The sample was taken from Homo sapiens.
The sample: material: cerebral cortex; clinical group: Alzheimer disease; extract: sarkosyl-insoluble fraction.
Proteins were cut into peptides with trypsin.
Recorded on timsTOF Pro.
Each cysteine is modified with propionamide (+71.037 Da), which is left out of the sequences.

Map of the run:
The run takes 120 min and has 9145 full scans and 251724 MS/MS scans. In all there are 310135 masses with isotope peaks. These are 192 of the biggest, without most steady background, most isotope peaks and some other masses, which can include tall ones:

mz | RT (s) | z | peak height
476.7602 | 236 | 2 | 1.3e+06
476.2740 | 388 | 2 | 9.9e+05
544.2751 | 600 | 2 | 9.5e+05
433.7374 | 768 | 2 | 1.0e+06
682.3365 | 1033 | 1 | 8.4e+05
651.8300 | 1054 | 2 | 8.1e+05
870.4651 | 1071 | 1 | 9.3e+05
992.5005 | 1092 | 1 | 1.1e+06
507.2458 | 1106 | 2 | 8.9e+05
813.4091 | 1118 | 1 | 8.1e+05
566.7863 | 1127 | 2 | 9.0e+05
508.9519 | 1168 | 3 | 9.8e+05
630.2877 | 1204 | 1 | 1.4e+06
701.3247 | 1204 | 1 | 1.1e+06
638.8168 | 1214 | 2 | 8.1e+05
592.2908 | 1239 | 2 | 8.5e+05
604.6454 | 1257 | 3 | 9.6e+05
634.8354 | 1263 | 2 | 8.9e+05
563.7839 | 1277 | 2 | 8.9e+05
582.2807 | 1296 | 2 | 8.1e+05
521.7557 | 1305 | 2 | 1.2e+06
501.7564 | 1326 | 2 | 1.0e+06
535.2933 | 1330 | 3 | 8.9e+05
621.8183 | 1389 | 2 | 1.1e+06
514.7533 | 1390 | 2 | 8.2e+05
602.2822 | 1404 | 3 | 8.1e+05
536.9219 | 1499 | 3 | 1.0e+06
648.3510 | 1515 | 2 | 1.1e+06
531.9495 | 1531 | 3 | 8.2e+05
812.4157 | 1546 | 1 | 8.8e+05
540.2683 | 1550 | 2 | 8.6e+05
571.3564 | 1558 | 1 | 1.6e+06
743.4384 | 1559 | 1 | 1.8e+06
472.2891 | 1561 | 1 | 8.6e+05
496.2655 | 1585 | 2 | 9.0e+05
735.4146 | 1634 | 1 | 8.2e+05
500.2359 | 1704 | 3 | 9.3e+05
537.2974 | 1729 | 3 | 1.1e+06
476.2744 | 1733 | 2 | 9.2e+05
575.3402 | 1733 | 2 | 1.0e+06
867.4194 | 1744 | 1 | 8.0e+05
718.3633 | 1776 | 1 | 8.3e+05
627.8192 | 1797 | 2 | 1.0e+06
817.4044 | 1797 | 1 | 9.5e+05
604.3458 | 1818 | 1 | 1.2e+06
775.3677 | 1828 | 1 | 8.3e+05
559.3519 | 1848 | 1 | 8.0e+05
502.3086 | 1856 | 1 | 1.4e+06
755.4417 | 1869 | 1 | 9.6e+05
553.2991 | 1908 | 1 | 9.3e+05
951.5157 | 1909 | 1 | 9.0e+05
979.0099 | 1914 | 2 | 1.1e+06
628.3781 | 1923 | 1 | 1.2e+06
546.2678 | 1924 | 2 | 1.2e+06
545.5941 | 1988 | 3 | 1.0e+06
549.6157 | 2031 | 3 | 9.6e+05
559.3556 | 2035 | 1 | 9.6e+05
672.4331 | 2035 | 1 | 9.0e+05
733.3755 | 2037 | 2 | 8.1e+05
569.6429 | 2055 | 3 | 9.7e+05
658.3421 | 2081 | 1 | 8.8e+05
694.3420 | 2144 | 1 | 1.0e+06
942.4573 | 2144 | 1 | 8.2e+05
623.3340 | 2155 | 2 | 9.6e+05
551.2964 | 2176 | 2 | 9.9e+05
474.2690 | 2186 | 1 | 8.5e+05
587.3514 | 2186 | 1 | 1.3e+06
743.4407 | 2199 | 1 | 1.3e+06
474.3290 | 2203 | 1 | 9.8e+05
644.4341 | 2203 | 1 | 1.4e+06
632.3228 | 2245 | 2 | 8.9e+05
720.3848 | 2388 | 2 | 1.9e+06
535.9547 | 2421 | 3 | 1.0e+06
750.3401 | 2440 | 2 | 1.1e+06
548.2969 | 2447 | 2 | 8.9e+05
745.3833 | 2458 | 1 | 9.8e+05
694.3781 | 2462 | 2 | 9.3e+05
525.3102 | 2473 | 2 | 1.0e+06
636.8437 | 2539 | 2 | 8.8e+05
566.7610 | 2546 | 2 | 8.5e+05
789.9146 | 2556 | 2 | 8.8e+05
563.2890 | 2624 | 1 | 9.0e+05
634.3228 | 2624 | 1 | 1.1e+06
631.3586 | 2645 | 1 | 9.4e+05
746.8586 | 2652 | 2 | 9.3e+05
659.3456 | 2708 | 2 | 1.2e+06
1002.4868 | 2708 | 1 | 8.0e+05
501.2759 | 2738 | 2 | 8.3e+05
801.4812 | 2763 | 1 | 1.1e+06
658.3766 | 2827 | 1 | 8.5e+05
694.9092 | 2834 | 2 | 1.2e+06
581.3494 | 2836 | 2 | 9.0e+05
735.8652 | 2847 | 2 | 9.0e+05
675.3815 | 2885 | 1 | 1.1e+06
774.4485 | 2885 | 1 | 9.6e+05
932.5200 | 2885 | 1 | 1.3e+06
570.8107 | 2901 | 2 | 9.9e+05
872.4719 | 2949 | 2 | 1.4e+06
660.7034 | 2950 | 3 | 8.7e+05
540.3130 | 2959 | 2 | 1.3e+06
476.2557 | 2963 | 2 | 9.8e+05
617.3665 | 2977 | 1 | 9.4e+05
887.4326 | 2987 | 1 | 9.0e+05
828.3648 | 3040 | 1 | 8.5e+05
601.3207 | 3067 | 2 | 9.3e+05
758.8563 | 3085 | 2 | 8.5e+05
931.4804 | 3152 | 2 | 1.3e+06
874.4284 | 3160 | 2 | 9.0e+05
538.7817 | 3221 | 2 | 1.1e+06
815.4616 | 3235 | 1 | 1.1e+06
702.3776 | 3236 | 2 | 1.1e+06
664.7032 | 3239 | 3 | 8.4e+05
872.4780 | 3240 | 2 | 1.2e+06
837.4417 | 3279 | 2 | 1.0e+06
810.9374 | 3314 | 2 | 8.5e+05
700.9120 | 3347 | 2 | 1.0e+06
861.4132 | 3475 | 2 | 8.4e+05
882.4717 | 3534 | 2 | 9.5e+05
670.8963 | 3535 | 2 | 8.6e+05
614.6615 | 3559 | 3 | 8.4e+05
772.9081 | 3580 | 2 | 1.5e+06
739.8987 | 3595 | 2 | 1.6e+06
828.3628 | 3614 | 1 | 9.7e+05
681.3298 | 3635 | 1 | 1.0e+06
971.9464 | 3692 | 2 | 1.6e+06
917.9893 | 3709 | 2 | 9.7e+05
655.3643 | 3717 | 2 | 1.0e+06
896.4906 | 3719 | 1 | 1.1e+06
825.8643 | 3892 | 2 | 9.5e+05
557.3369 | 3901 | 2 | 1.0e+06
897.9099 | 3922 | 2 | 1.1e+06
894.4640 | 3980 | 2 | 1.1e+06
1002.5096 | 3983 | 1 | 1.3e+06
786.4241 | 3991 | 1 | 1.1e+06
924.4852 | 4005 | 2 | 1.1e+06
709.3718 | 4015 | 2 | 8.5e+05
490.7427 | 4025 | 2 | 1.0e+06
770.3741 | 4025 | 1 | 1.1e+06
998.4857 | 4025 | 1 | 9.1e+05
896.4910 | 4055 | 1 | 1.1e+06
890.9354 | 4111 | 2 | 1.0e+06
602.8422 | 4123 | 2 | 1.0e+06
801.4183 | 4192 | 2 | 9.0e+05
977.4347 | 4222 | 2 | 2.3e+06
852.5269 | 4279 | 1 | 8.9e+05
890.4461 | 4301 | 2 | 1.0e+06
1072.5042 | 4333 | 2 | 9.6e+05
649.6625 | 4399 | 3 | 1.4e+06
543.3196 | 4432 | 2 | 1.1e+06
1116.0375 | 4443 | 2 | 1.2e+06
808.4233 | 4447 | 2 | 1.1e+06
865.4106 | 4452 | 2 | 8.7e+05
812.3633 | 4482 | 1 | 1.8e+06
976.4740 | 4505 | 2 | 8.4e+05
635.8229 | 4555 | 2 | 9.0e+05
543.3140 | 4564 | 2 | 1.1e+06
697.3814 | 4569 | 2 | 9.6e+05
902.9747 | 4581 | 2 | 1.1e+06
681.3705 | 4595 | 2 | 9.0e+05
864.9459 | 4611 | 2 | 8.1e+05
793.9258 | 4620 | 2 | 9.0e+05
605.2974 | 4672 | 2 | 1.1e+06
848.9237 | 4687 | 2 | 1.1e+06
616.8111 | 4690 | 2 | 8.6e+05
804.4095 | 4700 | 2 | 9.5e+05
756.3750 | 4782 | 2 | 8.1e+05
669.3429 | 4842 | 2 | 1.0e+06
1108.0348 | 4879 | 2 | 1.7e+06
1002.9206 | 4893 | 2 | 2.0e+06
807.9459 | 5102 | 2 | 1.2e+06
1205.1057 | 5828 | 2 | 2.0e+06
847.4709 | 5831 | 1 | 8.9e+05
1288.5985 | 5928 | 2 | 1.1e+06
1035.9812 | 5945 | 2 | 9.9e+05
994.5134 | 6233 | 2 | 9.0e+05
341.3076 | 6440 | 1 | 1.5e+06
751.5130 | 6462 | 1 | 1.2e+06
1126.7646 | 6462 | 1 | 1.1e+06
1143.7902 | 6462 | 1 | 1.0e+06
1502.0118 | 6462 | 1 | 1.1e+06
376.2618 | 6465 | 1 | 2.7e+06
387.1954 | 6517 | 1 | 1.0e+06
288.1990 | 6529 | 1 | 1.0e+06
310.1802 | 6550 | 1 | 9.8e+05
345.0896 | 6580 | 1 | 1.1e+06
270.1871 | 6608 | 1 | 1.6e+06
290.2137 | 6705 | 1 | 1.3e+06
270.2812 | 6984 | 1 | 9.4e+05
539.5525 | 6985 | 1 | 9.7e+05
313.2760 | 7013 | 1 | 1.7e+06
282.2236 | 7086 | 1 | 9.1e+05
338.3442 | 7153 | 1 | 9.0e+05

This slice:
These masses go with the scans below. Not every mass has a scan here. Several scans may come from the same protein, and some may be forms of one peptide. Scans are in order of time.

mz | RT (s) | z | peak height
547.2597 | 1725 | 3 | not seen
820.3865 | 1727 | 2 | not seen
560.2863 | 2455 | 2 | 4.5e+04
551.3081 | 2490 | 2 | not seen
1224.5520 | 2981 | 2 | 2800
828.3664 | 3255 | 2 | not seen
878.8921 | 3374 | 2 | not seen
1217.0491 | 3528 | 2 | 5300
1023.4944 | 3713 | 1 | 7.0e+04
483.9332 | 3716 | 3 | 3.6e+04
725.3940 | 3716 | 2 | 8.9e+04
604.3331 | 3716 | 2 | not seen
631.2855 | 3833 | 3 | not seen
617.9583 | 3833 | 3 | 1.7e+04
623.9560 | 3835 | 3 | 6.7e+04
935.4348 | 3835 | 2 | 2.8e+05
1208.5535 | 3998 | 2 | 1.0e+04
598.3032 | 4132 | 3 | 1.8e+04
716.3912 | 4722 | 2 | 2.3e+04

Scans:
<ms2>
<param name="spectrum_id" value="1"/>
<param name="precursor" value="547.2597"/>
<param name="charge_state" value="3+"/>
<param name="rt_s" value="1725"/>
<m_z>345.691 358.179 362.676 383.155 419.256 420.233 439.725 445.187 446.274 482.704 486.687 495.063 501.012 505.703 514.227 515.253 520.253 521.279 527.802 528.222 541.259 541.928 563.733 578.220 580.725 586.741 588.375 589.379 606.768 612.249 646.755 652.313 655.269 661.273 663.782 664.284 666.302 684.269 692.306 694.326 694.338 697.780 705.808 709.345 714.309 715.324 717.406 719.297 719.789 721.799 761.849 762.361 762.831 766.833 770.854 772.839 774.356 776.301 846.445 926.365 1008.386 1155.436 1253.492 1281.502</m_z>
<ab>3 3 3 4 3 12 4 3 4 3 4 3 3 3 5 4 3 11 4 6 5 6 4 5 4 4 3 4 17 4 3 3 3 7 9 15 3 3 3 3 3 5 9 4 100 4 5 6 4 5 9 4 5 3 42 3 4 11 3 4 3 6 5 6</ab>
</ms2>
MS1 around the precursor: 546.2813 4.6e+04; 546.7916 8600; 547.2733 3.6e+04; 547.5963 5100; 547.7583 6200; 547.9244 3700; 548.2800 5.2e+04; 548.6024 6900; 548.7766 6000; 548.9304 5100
Leading candidate: VLTNCRDDMTCVK
Confidence: very high
Protein: 4-trimethylaminobutyraldehyde dehydrogenase (ALDH9A1, P49189)
Annotation: 420.233 -> y(3), 521.279 -> y(4), 652.313 -> y(5), 606.768 -> y(9)^2+, 663.782 -> y(10)^2+, 714.309 -> y(11)^2+, 770.854 -> y(12)^2+, 655.269 -> y(10)-17^2+, 705.808 -> y(11)-17^2+, 761.849 -> y(12)-18^2+, 541.259 -> p-18^3+

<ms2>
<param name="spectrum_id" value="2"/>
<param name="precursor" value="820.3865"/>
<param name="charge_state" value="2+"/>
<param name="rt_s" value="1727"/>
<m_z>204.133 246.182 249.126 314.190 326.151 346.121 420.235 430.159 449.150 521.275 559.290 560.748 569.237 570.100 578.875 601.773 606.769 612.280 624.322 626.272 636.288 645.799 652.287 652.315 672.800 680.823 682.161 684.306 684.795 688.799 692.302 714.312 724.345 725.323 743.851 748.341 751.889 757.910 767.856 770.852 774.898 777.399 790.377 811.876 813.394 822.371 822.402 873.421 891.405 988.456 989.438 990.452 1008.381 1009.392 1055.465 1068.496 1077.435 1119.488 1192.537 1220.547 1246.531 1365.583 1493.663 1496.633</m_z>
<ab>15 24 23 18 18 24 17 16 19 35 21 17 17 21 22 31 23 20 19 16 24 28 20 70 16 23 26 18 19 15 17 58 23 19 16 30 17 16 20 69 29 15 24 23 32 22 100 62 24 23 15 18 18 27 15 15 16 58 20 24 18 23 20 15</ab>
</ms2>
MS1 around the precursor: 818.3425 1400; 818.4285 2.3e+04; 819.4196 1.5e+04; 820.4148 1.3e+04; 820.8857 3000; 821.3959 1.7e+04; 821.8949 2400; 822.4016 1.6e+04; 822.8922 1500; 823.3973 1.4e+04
Same neutral mass as scan 1, in a different charge state and at about the same time. Recurring here: scan 1's y(3), y(4), y(5), y(9)^2+, y(11)^2+ and y(12)^2+.
Leading candidate: VLTNCRDDMTCVK
Confidence: very high
Protein: 4-trimethylaminobutyraldehyde dehydrogenase (ALDH9A1, P49189)
Annotation: 246.182 -> y(2), 420.235 -> y(3), 521.275 -> y(4), 652.315 -> y(5), 606.769 -> y(9)^2+, 714.312 -> y(11)^2+, 770.852 -> y(12)^2+, 873.421 -> b(7), 988.456 -> b(8), 1119.488 -> b(9), 1220.547 -> b(10), 1493.663 -> b(12), 601.773 -> b(10)-18^2+, 688.799 -> b(11)-18^2+, 811.876 -> p-17^2+

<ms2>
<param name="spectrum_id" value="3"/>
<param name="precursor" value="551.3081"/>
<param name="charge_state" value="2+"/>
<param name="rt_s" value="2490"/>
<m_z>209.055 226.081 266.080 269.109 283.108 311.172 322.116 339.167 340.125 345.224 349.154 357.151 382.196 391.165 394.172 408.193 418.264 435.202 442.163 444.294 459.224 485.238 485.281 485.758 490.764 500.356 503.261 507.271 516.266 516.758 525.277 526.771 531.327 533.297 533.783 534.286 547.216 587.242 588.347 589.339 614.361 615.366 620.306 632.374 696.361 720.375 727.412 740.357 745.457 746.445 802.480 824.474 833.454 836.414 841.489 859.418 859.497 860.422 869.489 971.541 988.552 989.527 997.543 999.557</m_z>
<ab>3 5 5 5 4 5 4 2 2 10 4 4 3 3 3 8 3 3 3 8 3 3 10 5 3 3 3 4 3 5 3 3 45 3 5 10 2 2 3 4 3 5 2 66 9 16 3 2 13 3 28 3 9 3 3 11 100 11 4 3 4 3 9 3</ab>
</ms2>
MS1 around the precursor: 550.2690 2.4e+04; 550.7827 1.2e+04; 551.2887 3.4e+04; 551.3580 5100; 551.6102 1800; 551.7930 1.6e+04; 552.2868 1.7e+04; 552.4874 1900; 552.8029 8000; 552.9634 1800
Leading candidate: NQGGLTSVAVR
Confidence: very high
Protein: Proteasome subunit alpha type-6 (PSMA6, P60900)
Annotation: 345.224 -> y(3), 444.294 -> y(4), 531.327 -> y(5), 632.374 -> y(6), 745.457 -> y(7), 802.480 -> y(8), 859.497 -> y(9), 357.151 -> b(4), 614.361 -> y(6)-18, 841.489 -> y(9)-18, 485.281 -> y(10)-18^2+, 226.081 -> b(2)-17, 283.108 -> b(3)-17, 340.125 -> b(4)-17, 740.357 -> b(8)-17

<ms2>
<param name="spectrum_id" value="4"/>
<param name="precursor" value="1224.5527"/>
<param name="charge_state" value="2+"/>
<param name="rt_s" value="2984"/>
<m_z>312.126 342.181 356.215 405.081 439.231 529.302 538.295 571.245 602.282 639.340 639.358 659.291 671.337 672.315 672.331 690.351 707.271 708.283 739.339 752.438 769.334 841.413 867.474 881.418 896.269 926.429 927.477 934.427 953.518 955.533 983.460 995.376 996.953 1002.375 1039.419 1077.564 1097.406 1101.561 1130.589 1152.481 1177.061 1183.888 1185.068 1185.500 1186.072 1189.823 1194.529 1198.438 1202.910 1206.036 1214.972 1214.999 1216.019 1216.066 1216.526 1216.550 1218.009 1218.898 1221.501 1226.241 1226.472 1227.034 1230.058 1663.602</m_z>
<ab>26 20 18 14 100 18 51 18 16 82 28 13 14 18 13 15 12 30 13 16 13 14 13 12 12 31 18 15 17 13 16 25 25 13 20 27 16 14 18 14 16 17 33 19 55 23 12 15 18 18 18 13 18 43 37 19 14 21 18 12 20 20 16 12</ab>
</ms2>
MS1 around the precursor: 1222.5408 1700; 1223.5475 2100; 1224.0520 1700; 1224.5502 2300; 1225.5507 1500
Leading candidate: LIEAEDNM(ox)NCQM(ox)SNITVTYR
Confidence: high
Protein: Small nuclear ribonucleoprotein Sm D3 (SNRPD3, P62318)
Annotation: 439.231 -> y(3), 538.295 -> y(4), 639.340 -> y(5), 752.438 -> y(6), 953.518 -> y(8), 356.215 -> b(3), 671.337 -> b(6), 1216.019 -> p-17^2+, 1216.526 -> p-17^2+ isotope

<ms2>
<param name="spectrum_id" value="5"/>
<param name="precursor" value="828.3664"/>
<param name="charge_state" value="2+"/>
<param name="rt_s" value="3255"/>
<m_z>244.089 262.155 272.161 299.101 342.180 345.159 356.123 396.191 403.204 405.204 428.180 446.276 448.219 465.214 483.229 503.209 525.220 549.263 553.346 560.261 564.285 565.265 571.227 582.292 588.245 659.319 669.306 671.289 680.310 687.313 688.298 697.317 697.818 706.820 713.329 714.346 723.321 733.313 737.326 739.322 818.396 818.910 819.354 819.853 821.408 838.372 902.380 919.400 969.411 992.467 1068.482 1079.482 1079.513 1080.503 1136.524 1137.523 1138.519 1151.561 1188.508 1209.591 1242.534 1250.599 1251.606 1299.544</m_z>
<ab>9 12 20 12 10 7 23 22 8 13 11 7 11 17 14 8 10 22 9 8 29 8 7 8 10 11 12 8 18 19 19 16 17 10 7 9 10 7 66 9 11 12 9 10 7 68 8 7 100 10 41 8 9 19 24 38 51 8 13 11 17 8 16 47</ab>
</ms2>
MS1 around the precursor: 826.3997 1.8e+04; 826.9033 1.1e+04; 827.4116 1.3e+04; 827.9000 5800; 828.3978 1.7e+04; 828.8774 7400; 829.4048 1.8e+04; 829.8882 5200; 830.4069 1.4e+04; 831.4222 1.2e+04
Leading candidate: ENIGCVMTGMTADSR
Confidence: very high
Protein: Proteasome subunit alpha type-6 (PSMA6, P60900)
Annotation: 262.155 -> y(2), 448.219 -> y(4), 549.263 -> y(5), 680.310 -> y(6), 737.326 -> y(7), 838.372 -> y(8), 969.411 -> y(9), 1068.482 -> y(10), 1242.534 -> y(11), 1299.544 -> y(12), 706.820 -> y(13)^2+, 588.245 -> b(5), 687.313 -> b(6), 919.400 -> b(8), 697.818 -> y(13)-18^2+, 396.191 -> b(4)-18, 669.306 -> b(6)-18, 902.380 -> b(8)-17, 659.319 -> a(6), 819.354 -> p-18^2+, 819.853 -> p-17^2+, 345.159 -> internal-IGC

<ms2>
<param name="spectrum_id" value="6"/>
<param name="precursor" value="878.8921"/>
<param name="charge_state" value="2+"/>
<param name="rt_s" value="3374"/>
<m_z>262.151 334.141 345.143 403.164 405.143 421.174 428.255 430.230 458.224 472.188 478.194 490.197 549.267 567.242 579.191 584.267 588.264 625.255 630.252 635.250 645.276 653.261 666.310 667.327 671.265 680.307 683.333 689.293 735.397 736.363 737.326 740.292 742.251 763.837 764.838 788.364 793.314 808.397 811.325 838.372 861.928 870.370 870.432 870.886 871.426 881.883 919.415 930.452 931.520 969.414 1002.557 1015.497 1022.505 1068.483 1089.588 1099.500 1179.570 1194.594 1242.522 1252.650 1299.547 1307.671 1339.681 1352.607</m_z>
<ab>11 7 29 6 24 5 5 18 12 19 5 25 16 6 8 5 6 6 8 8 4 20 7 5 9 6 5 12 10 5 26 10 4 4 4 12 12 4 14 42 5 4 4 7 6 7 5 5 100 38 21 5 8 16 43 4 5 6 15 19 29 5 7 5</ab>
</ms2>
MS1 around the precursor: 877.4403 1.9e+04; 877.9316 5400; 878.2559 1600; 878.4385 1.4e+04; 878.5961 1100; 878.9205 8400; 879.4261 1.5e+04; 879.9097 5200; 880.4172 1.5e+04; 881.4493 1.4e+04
Against scan 5, the neutral mass is about 101.05 Da heavier. Shared peaks include that scan's y(5), y(6), y(7), y(8), y(9), y(10), y(11) and y(12). Shifted by that mass: that scan's b(5) to 689.293 (b(6) here), b(6) to 788.364 (b(7) here).
Leading candidate: TENIGCVMTGMTADSR
Confidence: very high
Protein: Proteasome subunit alpha type-6 (PSMA6, P60900)
Annotation: 262.151 -> y(2), 549.267 -> y(5), 680.307 -> y(6), 737.326 -> y(7), 838.372 -> y(8), 969.414 -> y(9), 1068.483 -> y(10), 1242.522 -> y(11), 1299.547 -> y(12), 763.837 -> y(14)^2+, 345.143 -> b(3), 458.224 -> b(4), 689.293 -> b(6), 788.364 -> b(7), 919.415 -> b(8), 430.230 -> a(4), 870.370 -> p-17^2+

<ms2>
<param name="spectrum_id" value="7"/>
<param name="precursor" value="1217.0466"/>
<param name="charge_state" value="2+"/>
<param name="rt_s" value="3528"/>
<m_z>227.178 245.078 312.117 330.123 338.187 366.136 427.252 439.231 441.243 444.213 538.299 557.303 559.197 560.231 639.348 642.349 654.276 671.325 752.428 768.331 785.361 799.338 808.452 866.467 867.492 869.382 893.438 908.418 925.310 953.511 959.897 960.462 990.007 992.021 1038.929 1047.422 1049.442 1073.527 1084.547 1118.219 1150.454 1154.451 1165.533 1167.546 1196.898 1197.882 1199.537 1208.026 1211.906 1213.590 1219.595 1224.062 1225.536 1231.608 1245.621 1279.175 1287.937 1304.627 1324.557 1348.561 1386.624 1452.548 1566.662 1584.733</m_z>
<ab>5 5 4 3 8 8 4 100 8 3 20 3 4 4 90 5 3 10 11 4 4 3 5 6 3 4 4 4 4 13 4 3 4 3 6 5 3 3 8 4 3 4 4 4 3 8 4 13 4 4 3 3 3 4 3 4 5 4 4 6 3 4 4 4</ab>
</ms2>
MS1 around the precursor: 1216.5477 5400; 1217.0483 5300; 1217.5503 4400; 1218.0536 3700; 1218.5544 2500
Compared with scan 4, the neutral mass is about 15.01 Da lighter. The peaks in common include scan 4's b(6), y(3), y(4), y(5), y(6) and y(8).
Leading candidate: LIEAEDNM(ox)NCQ(deam)MSNITVTYR
Confidence: low
Competing matches: LIEAEDNM(ox)N(deam)CQMSNITVTYR [very low]; LIEAEDNM(ox)NCQMSNITVTYR as its M+1 isotope [very low]
Protein: Small nuclear ribonucleoprotein Sm D3 (SNRPD3, P62318)
Annotation (best match): 338.187 -> y(2), 439.231 -> y(3), 538.299 -> y(4), 639.348 -> y(5), 752.428 -> y(6), 866.467 -> y(7), 953.511 -> y(8), 1084.547 -> y(9), 1213.590 -> y(10), 227.178 -> b(2), 427.252 -> b(4), 671.325 -> b(6), 785.361 -> b(7), 768.331 -> b(7)-17, 1208.026 -> p-18^2+, 245.078 -> internal-ED

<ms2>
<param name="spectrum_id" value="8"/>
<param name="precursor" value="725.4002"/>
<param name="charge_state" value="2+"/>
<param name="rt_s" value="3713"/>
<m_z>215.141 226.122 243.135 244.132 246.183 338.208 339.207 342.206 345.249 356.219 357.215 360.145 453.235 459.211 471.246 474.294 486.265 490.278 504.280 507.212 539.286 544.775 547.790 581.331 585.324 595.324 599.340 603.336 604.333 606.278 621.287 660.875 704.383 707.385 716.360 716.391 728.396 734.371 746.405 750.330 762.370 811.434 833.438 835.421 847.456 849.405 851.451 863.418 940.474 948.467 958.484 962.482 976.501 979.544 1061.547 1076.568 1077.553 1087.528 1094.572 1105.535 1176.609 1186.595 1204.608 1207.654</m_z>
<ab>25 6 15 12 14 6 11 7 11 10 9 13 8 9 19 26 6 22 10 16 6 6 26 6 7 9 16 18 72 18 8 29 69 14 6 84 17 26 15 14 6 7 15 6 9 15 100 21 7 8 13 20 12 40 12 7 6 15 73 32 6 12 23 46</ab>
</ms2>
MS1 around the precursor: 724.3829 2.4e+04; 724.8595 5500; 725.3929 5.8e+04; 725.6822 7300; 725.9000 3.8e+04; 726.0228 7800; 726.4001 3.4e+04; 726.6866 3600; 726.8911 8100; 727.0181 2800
Leading candidate: EILDKFTEEVVK
Confidence: very high
Protein: 4-trimethylaminobutyraldehyde dehydrogenase (ALDH9A1, P49189)
Annotation: 246.183 -> y(2), 345.249 -> y(3), 474.294 -> y(4), 603.336 -> y(5), 704.383 -> y(6), 851.451 -> y(7), 979.544 -> y(8), 490.278 -> y(8)^2+, 1094.572 -> y(9), 547.790 -> y(9)^2+, 1207.654 -> y(10), 604.333 -> y(10)^2+, 660.875 -> y(11)^2+, 243.135 -> b(2), 356.219 -> b(3), 471.246 -> b(4), 599.340 -> b(5), 746.405 -> b(6), 847.456 -> b(7), 976.501 -> b(8), 1105.535 -> b(9), 1204.608 -> b(10), 585.324 -> y(5)-18, 833.438 -> y(7)-18, 1076.568 -> y(9)-18, 1077.553 -> y(9)-17, 595.324 -> y(10)-18^2+, 338.208 -> b(3)-18, 453.235 -> b(4)-18, 581.331 -> b(5)-18, 728.396 -> b(6)-18, 958.484 -> b(8)-18, 1087.528 -> b(9)-18, 1186.595 -> b(10)-18, 215.141 -> a(2), 1176.609 -> a(10), 716.391 -> p-18^2+, 357.215 -> internal-LDK, 459.211 -> internal-TEEV, 504.280 -> internal-LDKF, 507.212 -> internal-FTEE

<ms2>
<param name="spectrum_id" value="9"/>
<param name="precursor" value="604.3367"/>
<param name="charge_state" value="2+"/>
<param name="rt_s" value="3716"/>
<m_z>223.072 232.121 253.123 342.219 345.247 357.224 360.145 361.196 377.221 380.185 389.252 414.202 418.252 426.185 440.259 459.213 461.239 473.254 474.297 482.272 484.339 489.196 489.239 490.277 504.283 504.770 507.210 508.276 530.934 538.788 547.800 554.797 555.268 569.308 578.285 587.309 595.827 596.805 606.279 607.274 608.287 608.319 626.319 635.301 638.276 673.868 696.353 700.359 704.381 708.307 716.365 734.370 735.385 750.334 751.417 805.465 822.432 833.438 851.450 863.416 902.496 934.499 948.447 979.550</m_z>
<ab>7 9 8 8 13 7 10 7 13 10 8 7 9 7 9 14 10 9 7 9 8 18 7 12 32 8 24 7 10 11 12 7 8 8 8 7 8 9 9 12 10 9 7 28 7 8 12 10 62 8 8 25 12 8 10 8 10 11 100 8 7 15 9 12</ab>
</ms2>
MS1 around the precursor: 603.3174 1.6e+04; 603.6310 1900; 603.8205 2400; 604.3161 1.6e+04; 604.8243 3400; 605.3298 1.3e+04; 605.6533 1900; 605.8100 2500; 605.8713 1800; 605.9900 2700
Compared with scan 8, the neutral mass is about 242.13 Da lighter. Recurring here: that scan's y(3), y(4), y(6), y(7), y(8), y(8)^2+ and y(9)^2+. Moved by the same mass: scan 8's b(6) to 504.283 (b(4) here), b(8) to 734.370 (b(6) here), b(9) to 863.416 (b(7) here).
Leading candidate: LDKFTEEVVK
Confidence: very high
Protein: 4-trimethylaminobutyraldehyde dehydrogenase (ALDH9A1, P49189)
Annotation: 345.247 -> y(3), 474.297 -> y(4), 704.381 -> y(6), 851.450 -> y(7), 979.550 -> y(8), 490.277 -> y(8)^2+, 547.800 -> y(9)^2+, 504.283 -> b(4), 734.370 -> b(6), 863.416 -> b(7), 833.438 -> y(7)-18, 538.788 -> y(9)-18^2+, 587.309 -> b(5)-18, 716.365 -> b(6)-18, 595.827 -> p-17^2+, 377.221 -> internal-KFT, 459.213 -> internal-TEEV, 507.210 -> internal-FTEE

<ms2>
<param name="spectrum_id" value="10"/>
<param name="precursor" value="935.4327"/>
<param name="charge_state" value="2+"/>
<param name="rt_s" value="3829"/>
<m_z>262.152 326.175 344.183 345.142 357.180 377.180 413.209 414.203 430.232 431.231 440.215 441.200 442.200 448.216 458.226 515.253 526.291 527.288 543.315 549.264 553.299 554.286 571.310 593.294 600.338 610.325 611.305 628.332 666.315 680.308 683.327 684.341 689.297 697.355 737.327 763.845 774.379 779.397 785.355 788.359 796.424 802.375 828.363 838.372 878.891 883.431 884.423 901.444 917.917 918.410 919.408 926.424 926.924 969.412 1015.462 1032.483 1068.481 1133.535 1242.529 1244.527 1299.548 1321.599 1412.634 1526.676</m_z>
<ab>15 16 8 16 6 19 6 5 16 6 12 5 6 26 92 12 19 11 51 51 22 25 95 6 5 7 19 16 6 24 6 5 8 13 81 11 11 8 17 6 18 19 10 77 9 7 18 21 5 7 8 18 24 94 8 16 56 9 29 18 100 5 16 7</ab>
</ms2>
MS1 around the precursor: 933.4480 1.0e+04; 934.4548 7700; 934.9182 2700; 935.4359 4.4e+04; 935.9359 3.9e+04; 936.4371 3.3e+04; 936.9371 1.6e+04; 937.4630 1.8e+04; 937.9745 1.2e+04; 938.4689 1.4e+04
Relative to scan 6, this peptide measures about 113.08 Da heavier. Shared peaks include scan 6's y(6), y(7), y(8), y(9), y(10), y(11), y(12) and y(14)^2+. Shifted by that mass: that scan's b(3) to 458.226 (b(4) here), b(4) to 571.310 (b(5) here), b(6) to 802.375 (b(7) here), b(7) to 901.444 (b(8) here), b(8) to 1032.483 (b(9) here).
Leading candidate: ITENIGCVMTGMTADSR
Confidence: very high
Protein: Proteasome subunit alpha type-6 (PSMA6, P60900)
Annotation: 262.152 -> y(2), 377.180 -> y(3), 448.216 -> y(4), 549.264 -> y(5), 680.308 -> y(6), 737.327 -> y(7), 838.372 -> y(8), 969.412 -> y(9), 1068.481 -> y(10), 1242.529 -> y(11), 1299.548 -> y(12), 1412.634 -> y(13), 1526.676 -> y(14), 763.845 -> y(14)^2+, 828.363 -> y(15)^2+, 878.891 -> y(16)^2+, 344.183 -> b(3), 458.226 -> b(4), 571.310 -> b(5), 628.332 -> b(6), 802.375 -> b(7), 901.444 -> b(8), 1032.483 -> b(9), 1133.535 -> b(10), 1321.599 -> b(12), 326.175 -> b(3)-18, 440.215 -> b(4)-18, 441.200 -> b(4)-17, 553.299 -> b(5)-18, 554.286 -> b(5)-17, 610.325 -> b(6)-18, 611.305 -> b(6)-17, 785.355 -> b(7)-17, 883.431 -> b(8)-18, 884.423 -> b(8)-17, 1015.462 -> b(9)-17, 430.232 -> a(4), 543.315 -> a(5), 600.338 -> a(6), 774.379 -> a(7), 926.424 -> p-18^2+, 926.924 -> p-17^2+, 345.142 -> internal-TEN, 357.180 -> internal-ENI

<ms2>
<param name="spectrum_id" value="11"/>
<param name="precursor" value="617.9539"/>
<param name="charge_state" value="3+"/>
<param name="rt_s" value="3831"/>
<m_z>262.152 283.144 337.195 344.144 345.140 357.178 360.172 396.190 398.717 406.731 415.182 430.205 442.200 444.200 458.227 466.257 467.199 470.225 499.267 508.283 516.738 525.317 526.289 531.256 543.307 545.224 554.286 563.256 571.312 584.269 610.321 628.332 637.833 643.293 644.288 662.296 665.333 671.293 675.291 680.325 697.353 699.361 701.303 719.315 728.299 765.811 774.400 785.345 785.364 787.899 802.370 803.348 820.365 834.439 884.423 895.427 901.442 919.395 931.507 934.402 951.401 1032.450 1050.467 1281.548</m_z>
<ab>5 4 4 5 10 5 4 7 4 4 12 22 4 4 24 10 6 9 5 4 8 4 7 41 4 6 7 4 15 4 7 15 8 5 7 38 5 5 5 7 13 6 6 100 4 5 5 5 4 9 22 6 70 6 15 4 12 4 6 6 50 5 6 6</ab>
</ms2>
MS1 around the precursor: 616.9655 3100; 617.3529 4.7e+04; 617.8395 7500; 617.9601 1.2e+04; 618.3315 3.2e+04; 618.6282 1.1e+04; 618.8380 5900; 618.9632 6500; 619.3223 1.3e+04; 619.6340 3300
Relative to scan 10, the neutral mass is about 18.01 Da lighter. Recurring here: scan 10's b(4), b(5), b(6), b(7), b(8) and y(2). Shifted by that mass: scan 10's y(4) to 430.205, y(5) to 531.256, y(6) to 662.296, y(7) to 719.315, y(8) to 820.365.
Leading candidate: ITENIGCVMTGMTAD(-h2o)SR
Confidence: moderate
Competing matches: ITENIGCVMTGMTADS(-h2o)R [very low]; ITENIGCVMTGMT(-h2o)ADSR [very low]
Protein: Proteasome subunit alpha type-6 (PSMA6, P60900)
Annotation (best match): 262.152 -> y(2), 430.205 -> y(4), 531.256 -> y(5), 662.296 -> y(6), 719.315 -> y(7), 820.365 -> y(8), 951.401 -> y(9), 1050.467 -> y(10), 1281.548 -> y(12), 458.227 -> b(4), 571.312 -> b(5), 628.332 -> b(6), 802.370 -> b(7), 901.442 -> b(8), 644.288 -> y(6)-18, 701.303 -> y(7)-18, 803.348 -> y(8)-17, 467.199 -> y(9)-18^2+, 1032.450 -> y(10)-18, 516.738 -> y(10)-18^2+, 554.286 -> b(5)-17, 610.321 -> b(6)-18, 785.345 -> b(7)-17, 884.423 -> b(8)-17, 345.140 -> internal-TEN, 357.178 -> internal-ENI

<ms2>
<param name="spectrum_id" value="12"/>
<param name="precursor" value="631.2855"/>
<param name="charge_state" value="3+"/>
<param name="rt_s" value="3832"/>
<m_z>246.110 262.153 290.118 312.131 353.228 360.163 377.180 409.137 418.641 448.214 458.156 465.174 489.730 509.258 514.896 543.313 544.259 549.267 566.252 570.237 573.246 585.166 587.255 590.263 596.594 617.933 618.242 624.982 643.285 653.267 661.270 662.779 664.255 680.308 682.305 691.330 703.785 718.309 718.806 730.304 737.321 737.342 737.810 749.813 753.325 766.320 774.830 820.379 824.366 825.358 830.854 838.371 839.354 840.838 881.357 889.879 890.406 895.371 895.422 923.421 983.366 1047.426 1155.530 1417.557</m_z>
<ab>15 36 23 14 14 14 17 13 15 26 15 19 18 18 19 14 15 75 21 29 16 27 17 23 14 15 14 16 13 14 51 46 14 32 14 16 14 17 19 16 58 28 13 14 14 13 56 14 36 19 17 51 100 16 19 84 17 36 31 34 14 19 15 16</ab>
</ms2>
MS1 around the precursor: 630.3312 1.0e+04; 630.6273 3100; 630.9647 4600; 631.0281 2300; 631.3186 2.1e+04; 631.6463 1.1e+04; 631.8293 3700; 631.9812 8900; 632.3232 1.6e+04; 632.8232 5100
Leading candidate: not identified

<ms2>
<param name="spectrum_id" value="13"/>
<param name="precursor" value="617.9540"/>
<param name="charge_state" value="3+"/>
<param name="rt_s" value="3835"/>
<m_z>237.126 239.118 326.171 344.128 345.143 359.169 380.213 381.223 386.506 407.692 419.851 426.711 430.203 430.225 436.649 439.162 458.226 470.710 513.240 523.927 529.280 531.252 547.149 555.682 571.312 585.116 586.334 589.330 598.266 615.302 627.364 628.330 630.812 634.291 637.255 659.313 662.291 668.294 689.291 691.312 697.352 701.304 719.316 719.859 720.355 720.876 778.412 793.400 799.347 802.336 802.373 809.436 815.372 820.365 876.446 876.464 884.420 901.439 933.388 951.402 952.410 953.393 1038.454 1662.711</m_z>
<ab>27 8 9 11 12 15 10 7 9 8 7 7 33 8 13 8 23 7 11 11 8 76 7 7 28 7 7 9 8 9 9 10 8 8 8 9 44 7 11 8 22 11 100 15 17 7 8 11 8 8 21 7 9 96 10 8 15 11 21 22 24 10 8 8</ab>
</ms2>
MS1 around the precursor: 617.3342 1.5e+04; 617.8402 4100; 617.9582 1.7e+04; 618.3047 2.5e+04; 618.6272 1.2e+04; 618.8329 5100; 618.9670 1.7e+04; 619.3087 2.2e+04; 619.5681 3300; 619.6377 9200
Leading candidate: ITENIGCVMTGMTADS(-h2o)R
Confidence: low
Competing matches: ITENIGCVMTGMTAD(-h2o)SR [low]
Protein: Proteasome subunit alpha type-6 (PSMA6, P60900)
Annotation (best match): 359.169 -> y(3), 430.203 -> y(4), 531.252 -> y(5), 662.291 -> y(6), 719.316 -> y(7), 820.365 -> y(8), 951.402 -> y(9), 458.226 -> b(4), 571.312 -> b(5), 628.330 -> b(6), 802.373 -> b(7), 901.439 -> b(8), 513.240 -> y(5)-18, 701.304 -> y(7)-18, 802.336 -> y(8)-18, 933.388 -> y(9)-18, 689.291 -> y(13)-17^2+, 326.171 -> b(3)-18, 884.420 -> b(8)-17, 345.143 -> internal-TEN, 952.410 -> y(9) isotope

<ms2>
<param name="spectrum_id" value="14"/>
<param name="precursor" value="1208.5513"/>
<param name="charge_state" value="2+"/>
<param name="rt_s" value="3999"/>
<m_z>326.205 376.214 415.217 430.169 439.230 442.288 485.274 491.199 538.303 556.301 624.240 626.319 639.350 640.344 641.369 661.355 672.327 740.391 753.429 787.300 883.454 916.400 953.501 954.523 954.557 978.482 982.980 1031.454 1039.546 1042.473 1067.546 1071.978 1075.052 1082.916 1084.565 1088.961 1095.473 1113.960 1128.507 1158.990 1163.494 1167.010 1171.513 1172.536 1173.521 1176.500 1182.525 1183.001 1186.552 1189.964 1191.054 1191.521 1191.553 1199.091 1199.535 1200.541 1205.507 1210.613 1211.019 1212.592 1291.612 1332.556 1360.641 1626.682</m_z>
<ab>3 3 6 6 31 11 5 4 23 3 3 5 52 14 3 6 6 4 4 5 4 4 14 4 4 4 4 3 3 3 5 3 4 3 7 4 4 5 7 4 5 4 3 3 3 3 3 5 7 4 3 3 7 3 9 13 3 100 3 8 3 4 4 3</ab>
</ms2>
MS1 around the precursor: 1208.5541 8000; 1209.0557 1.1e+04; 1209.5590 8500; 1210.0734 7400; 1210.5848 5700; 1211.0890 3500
Relative to scan 4, this peptide measures about 32.00 Da lighter. Shared peaks include scan 4's y(3), y(4), y(5) and y(8).
Leading candidate: LIEAEDNMNCQMSNITVTYR
Confidence: high
Protein: Small nuclear ribonucleoprotein Sm D3 (SNRPD3, P62318)
Annotation: 439.230 -> y(3), 538.303 -> y(4), 639.350 -> y(5), 953.501 -> y(8), 1084.565 -> y(9), 1212.592 -> y(10), 1095.473 -> y(18)^2+, 556.301 -> b(5), 916.400 -> b(8), 1332.556 -> b(11), 1199.535 -> p-18^2+

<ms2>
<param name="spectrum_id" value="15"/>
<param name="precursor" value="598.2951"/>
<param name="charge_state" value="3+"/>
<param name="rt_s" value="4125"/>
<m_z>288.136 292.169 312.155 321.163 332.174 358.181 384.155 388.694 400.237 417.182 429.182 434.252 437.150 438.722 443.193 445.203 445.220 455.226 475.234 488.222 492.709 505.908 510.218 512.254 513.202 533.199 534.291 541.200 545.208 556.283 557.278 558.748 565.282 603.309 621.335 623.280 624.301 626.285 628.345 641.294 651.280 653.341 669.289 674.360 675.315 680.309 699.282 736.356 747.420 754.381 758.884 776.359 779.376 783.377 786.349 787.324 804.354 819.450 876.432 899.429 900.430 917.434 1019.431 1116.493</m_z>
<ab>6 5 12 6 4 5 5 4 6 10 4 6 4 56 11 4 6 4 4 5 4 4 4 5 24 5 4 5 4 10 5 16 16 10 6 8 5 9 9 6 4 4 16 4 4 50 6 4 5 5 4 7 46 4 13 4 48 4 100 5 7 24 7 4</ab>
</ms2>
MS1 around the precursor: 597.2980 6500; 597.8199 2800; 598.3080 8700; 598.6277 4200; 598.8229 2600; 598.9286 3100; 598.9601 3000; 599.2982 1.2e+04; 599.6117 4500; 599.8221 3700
Leading candidate: YKYGYEIPVDMLCK
Confidence: very high
Protein: Proteasome subunit alpha type-6 (PSMA6, P60900)
Annotation: 321.163 -> y(2), 565.282 -> y(4), 680.309 -> y(5), 779.376 -> y(6), 876.432 -> y(7), 438.722 -> y(7)^2+, 292.169 -> b(2), 455.226 -> b(3), 512.254 -> b(4), 675.315 -> b(5), 804.354 -> b(6), 917.434 -> b(7), 557.278 -> b(9)^2+, 786.349 -> b(6)-18, 787.324 -> b(6)-17, 899.429 -> b(7)-18, 900.430 -> b(7)-17, 776.359 -> a(6), 288.136 -> internal-LC, 312.155 -> internal-PVD, 384.155 -> internal-YGY, 443.193 -> internal-PVDM

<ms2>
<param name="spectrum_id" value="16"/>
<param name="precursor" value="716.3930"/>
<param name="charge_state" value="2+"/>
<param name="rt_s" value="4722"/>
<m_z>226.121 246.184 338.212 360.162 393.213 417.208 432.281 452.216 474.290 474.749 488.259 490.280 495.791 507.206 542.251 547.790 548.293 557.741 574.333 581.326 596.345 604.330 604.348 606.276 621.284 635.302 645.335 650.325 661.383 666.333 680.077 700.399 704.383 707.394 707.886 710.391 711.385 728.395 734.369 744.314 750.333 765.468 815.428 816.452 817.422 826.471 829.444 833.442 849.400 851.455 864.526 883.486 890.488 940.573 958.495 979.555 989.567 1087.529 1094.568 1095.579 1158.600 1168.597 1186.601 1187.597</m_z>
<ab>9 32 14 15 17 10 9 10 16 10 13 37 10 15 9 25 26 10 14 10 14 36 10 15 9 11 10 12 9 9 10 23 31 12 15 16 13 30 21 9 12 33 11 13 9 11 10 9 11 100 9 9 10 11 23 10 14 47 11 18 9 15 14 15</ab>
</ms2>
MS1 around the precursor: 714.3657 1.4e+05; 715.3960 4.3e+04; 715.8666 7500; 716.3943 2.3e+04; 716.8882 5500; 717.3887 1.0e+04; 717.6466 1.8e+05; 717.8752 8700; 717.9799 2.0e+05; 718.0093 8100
Compared with scan 8, this peptide measures about 18.01 Da lighter. The peaks in common include scan 8's y(4), y(6), y(7), y(8), y(8)^2+, y(9), y(9)^2+ and y(10)^2+. Shifted by that mass: scan 8's b(3) to 338.212, b(5) to 581.326, b(6) to 728.395, b(7) to 829.444, b(8) to 958.495.
Leading candidate: (pyro)-EILDKFTEEVVK
Confidence: moderate
Protein: 4-trimethylaminobutyraldehyde dehydrogenase (ALDH9A1, P49189), if the peptide is right
Annotation: 246.184 -> y(2), 474.290 -> y(4), 704.383 -> y(6), 851.455 -> y(7), 979.555 -> y(8), 490.280 -> y(8)^2+, 1094.568 -> y(9), 547.790 -> y(9)^2+, 604.330 -> y(10)^2+, 338.212 -> b(3), 581.326 -> b(5), 728.395 -> b(6), 829.444 -> b(7), 958.495 -> b(8), 1087.529 -> b(9), 1186.601 -> b(10), 833.442 -> y(7)-18, 710.391 -> b(6)-18, 711.385 -> b(6)-17, 1168.597 -> b(10)-18, 700.399 -> a(6), 1158.600 -> a(10), 707.394 -> p-18^2+, 707.886 -> p-17^2+, 507.206 -> internal-FTEE, 548.293 -> y(9)^2+ isotope, 1187.597 -> b(10) isotope

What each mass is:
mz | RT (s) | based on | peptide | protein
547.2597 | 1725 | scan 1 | VLTNCRDDMTCVK | ALDH9A1
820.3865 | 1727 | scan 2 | VLTNCRDDMTCVK | ALDH9A1
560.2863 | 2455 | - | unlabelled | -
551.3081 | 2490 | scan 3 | NQGGLTSVAVR | PSMA6
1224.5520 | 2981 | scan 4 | LIEAEDNM(ox)NCQM(ox)SNITVTYR | SNRPD3
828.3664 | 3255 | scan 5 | ENIGCVMTGMTADSR | PSMA6
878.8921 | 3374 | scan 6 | TENIGCVMTGMTADSR | PSMA6
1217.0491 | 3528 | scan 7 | LIEAEDNM(ox)NCQ(deam)MSNITVTYR (modification uncertain) | SNRPD3
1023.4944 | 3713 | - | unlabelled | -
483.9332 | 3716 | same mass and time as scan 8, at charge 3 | EILDKFTEEVVK | ALDH9A1
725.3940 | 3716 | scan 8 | EILDKFTEEVVK | ALDH9A1
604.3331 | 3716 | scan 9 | LDKFTEEVVK | ALDH9A1
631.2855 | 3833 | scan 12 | unlabelled | -
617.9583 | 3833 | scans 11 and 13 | ITENIGCVMTGMTAD(-h2o)SR (site uncertain) | PSMA6
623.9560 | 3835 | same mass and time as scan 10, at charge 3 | ITENIGCVMTGMTADSR | PSMA6
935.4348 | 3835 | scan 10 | ITENIGCVMTGMTADSR | PSMA6
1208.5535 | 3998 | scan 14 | LIEAEDNMNCQMSNITVTYR | SNRPD3
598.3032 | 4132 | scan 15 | YKYGYEIPVDMLCK | PSMA6
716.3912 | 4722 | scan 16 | (pyro)-EILDKFTEEVVK (uncertain) | ALDH9A1, if the peptide is right

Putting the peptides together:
- Scans 1, 2, 8 and 9: 3 peptides of 4-trimethylaminobutyraldehyde dehydrogenase (ALDH9A1, P49189). These scans cover residues 299-310 and 377-389 of its 494 residues. Scan 16 may belong here too.
- Scans 3, 5, 6, 10, 11, 13 and 15: 5 peptides of Proteasome subunit alpha type-6 (PSMA6, P60900). These scans cover residues 33-43, 72-88 and 103-116 of its 246 residues.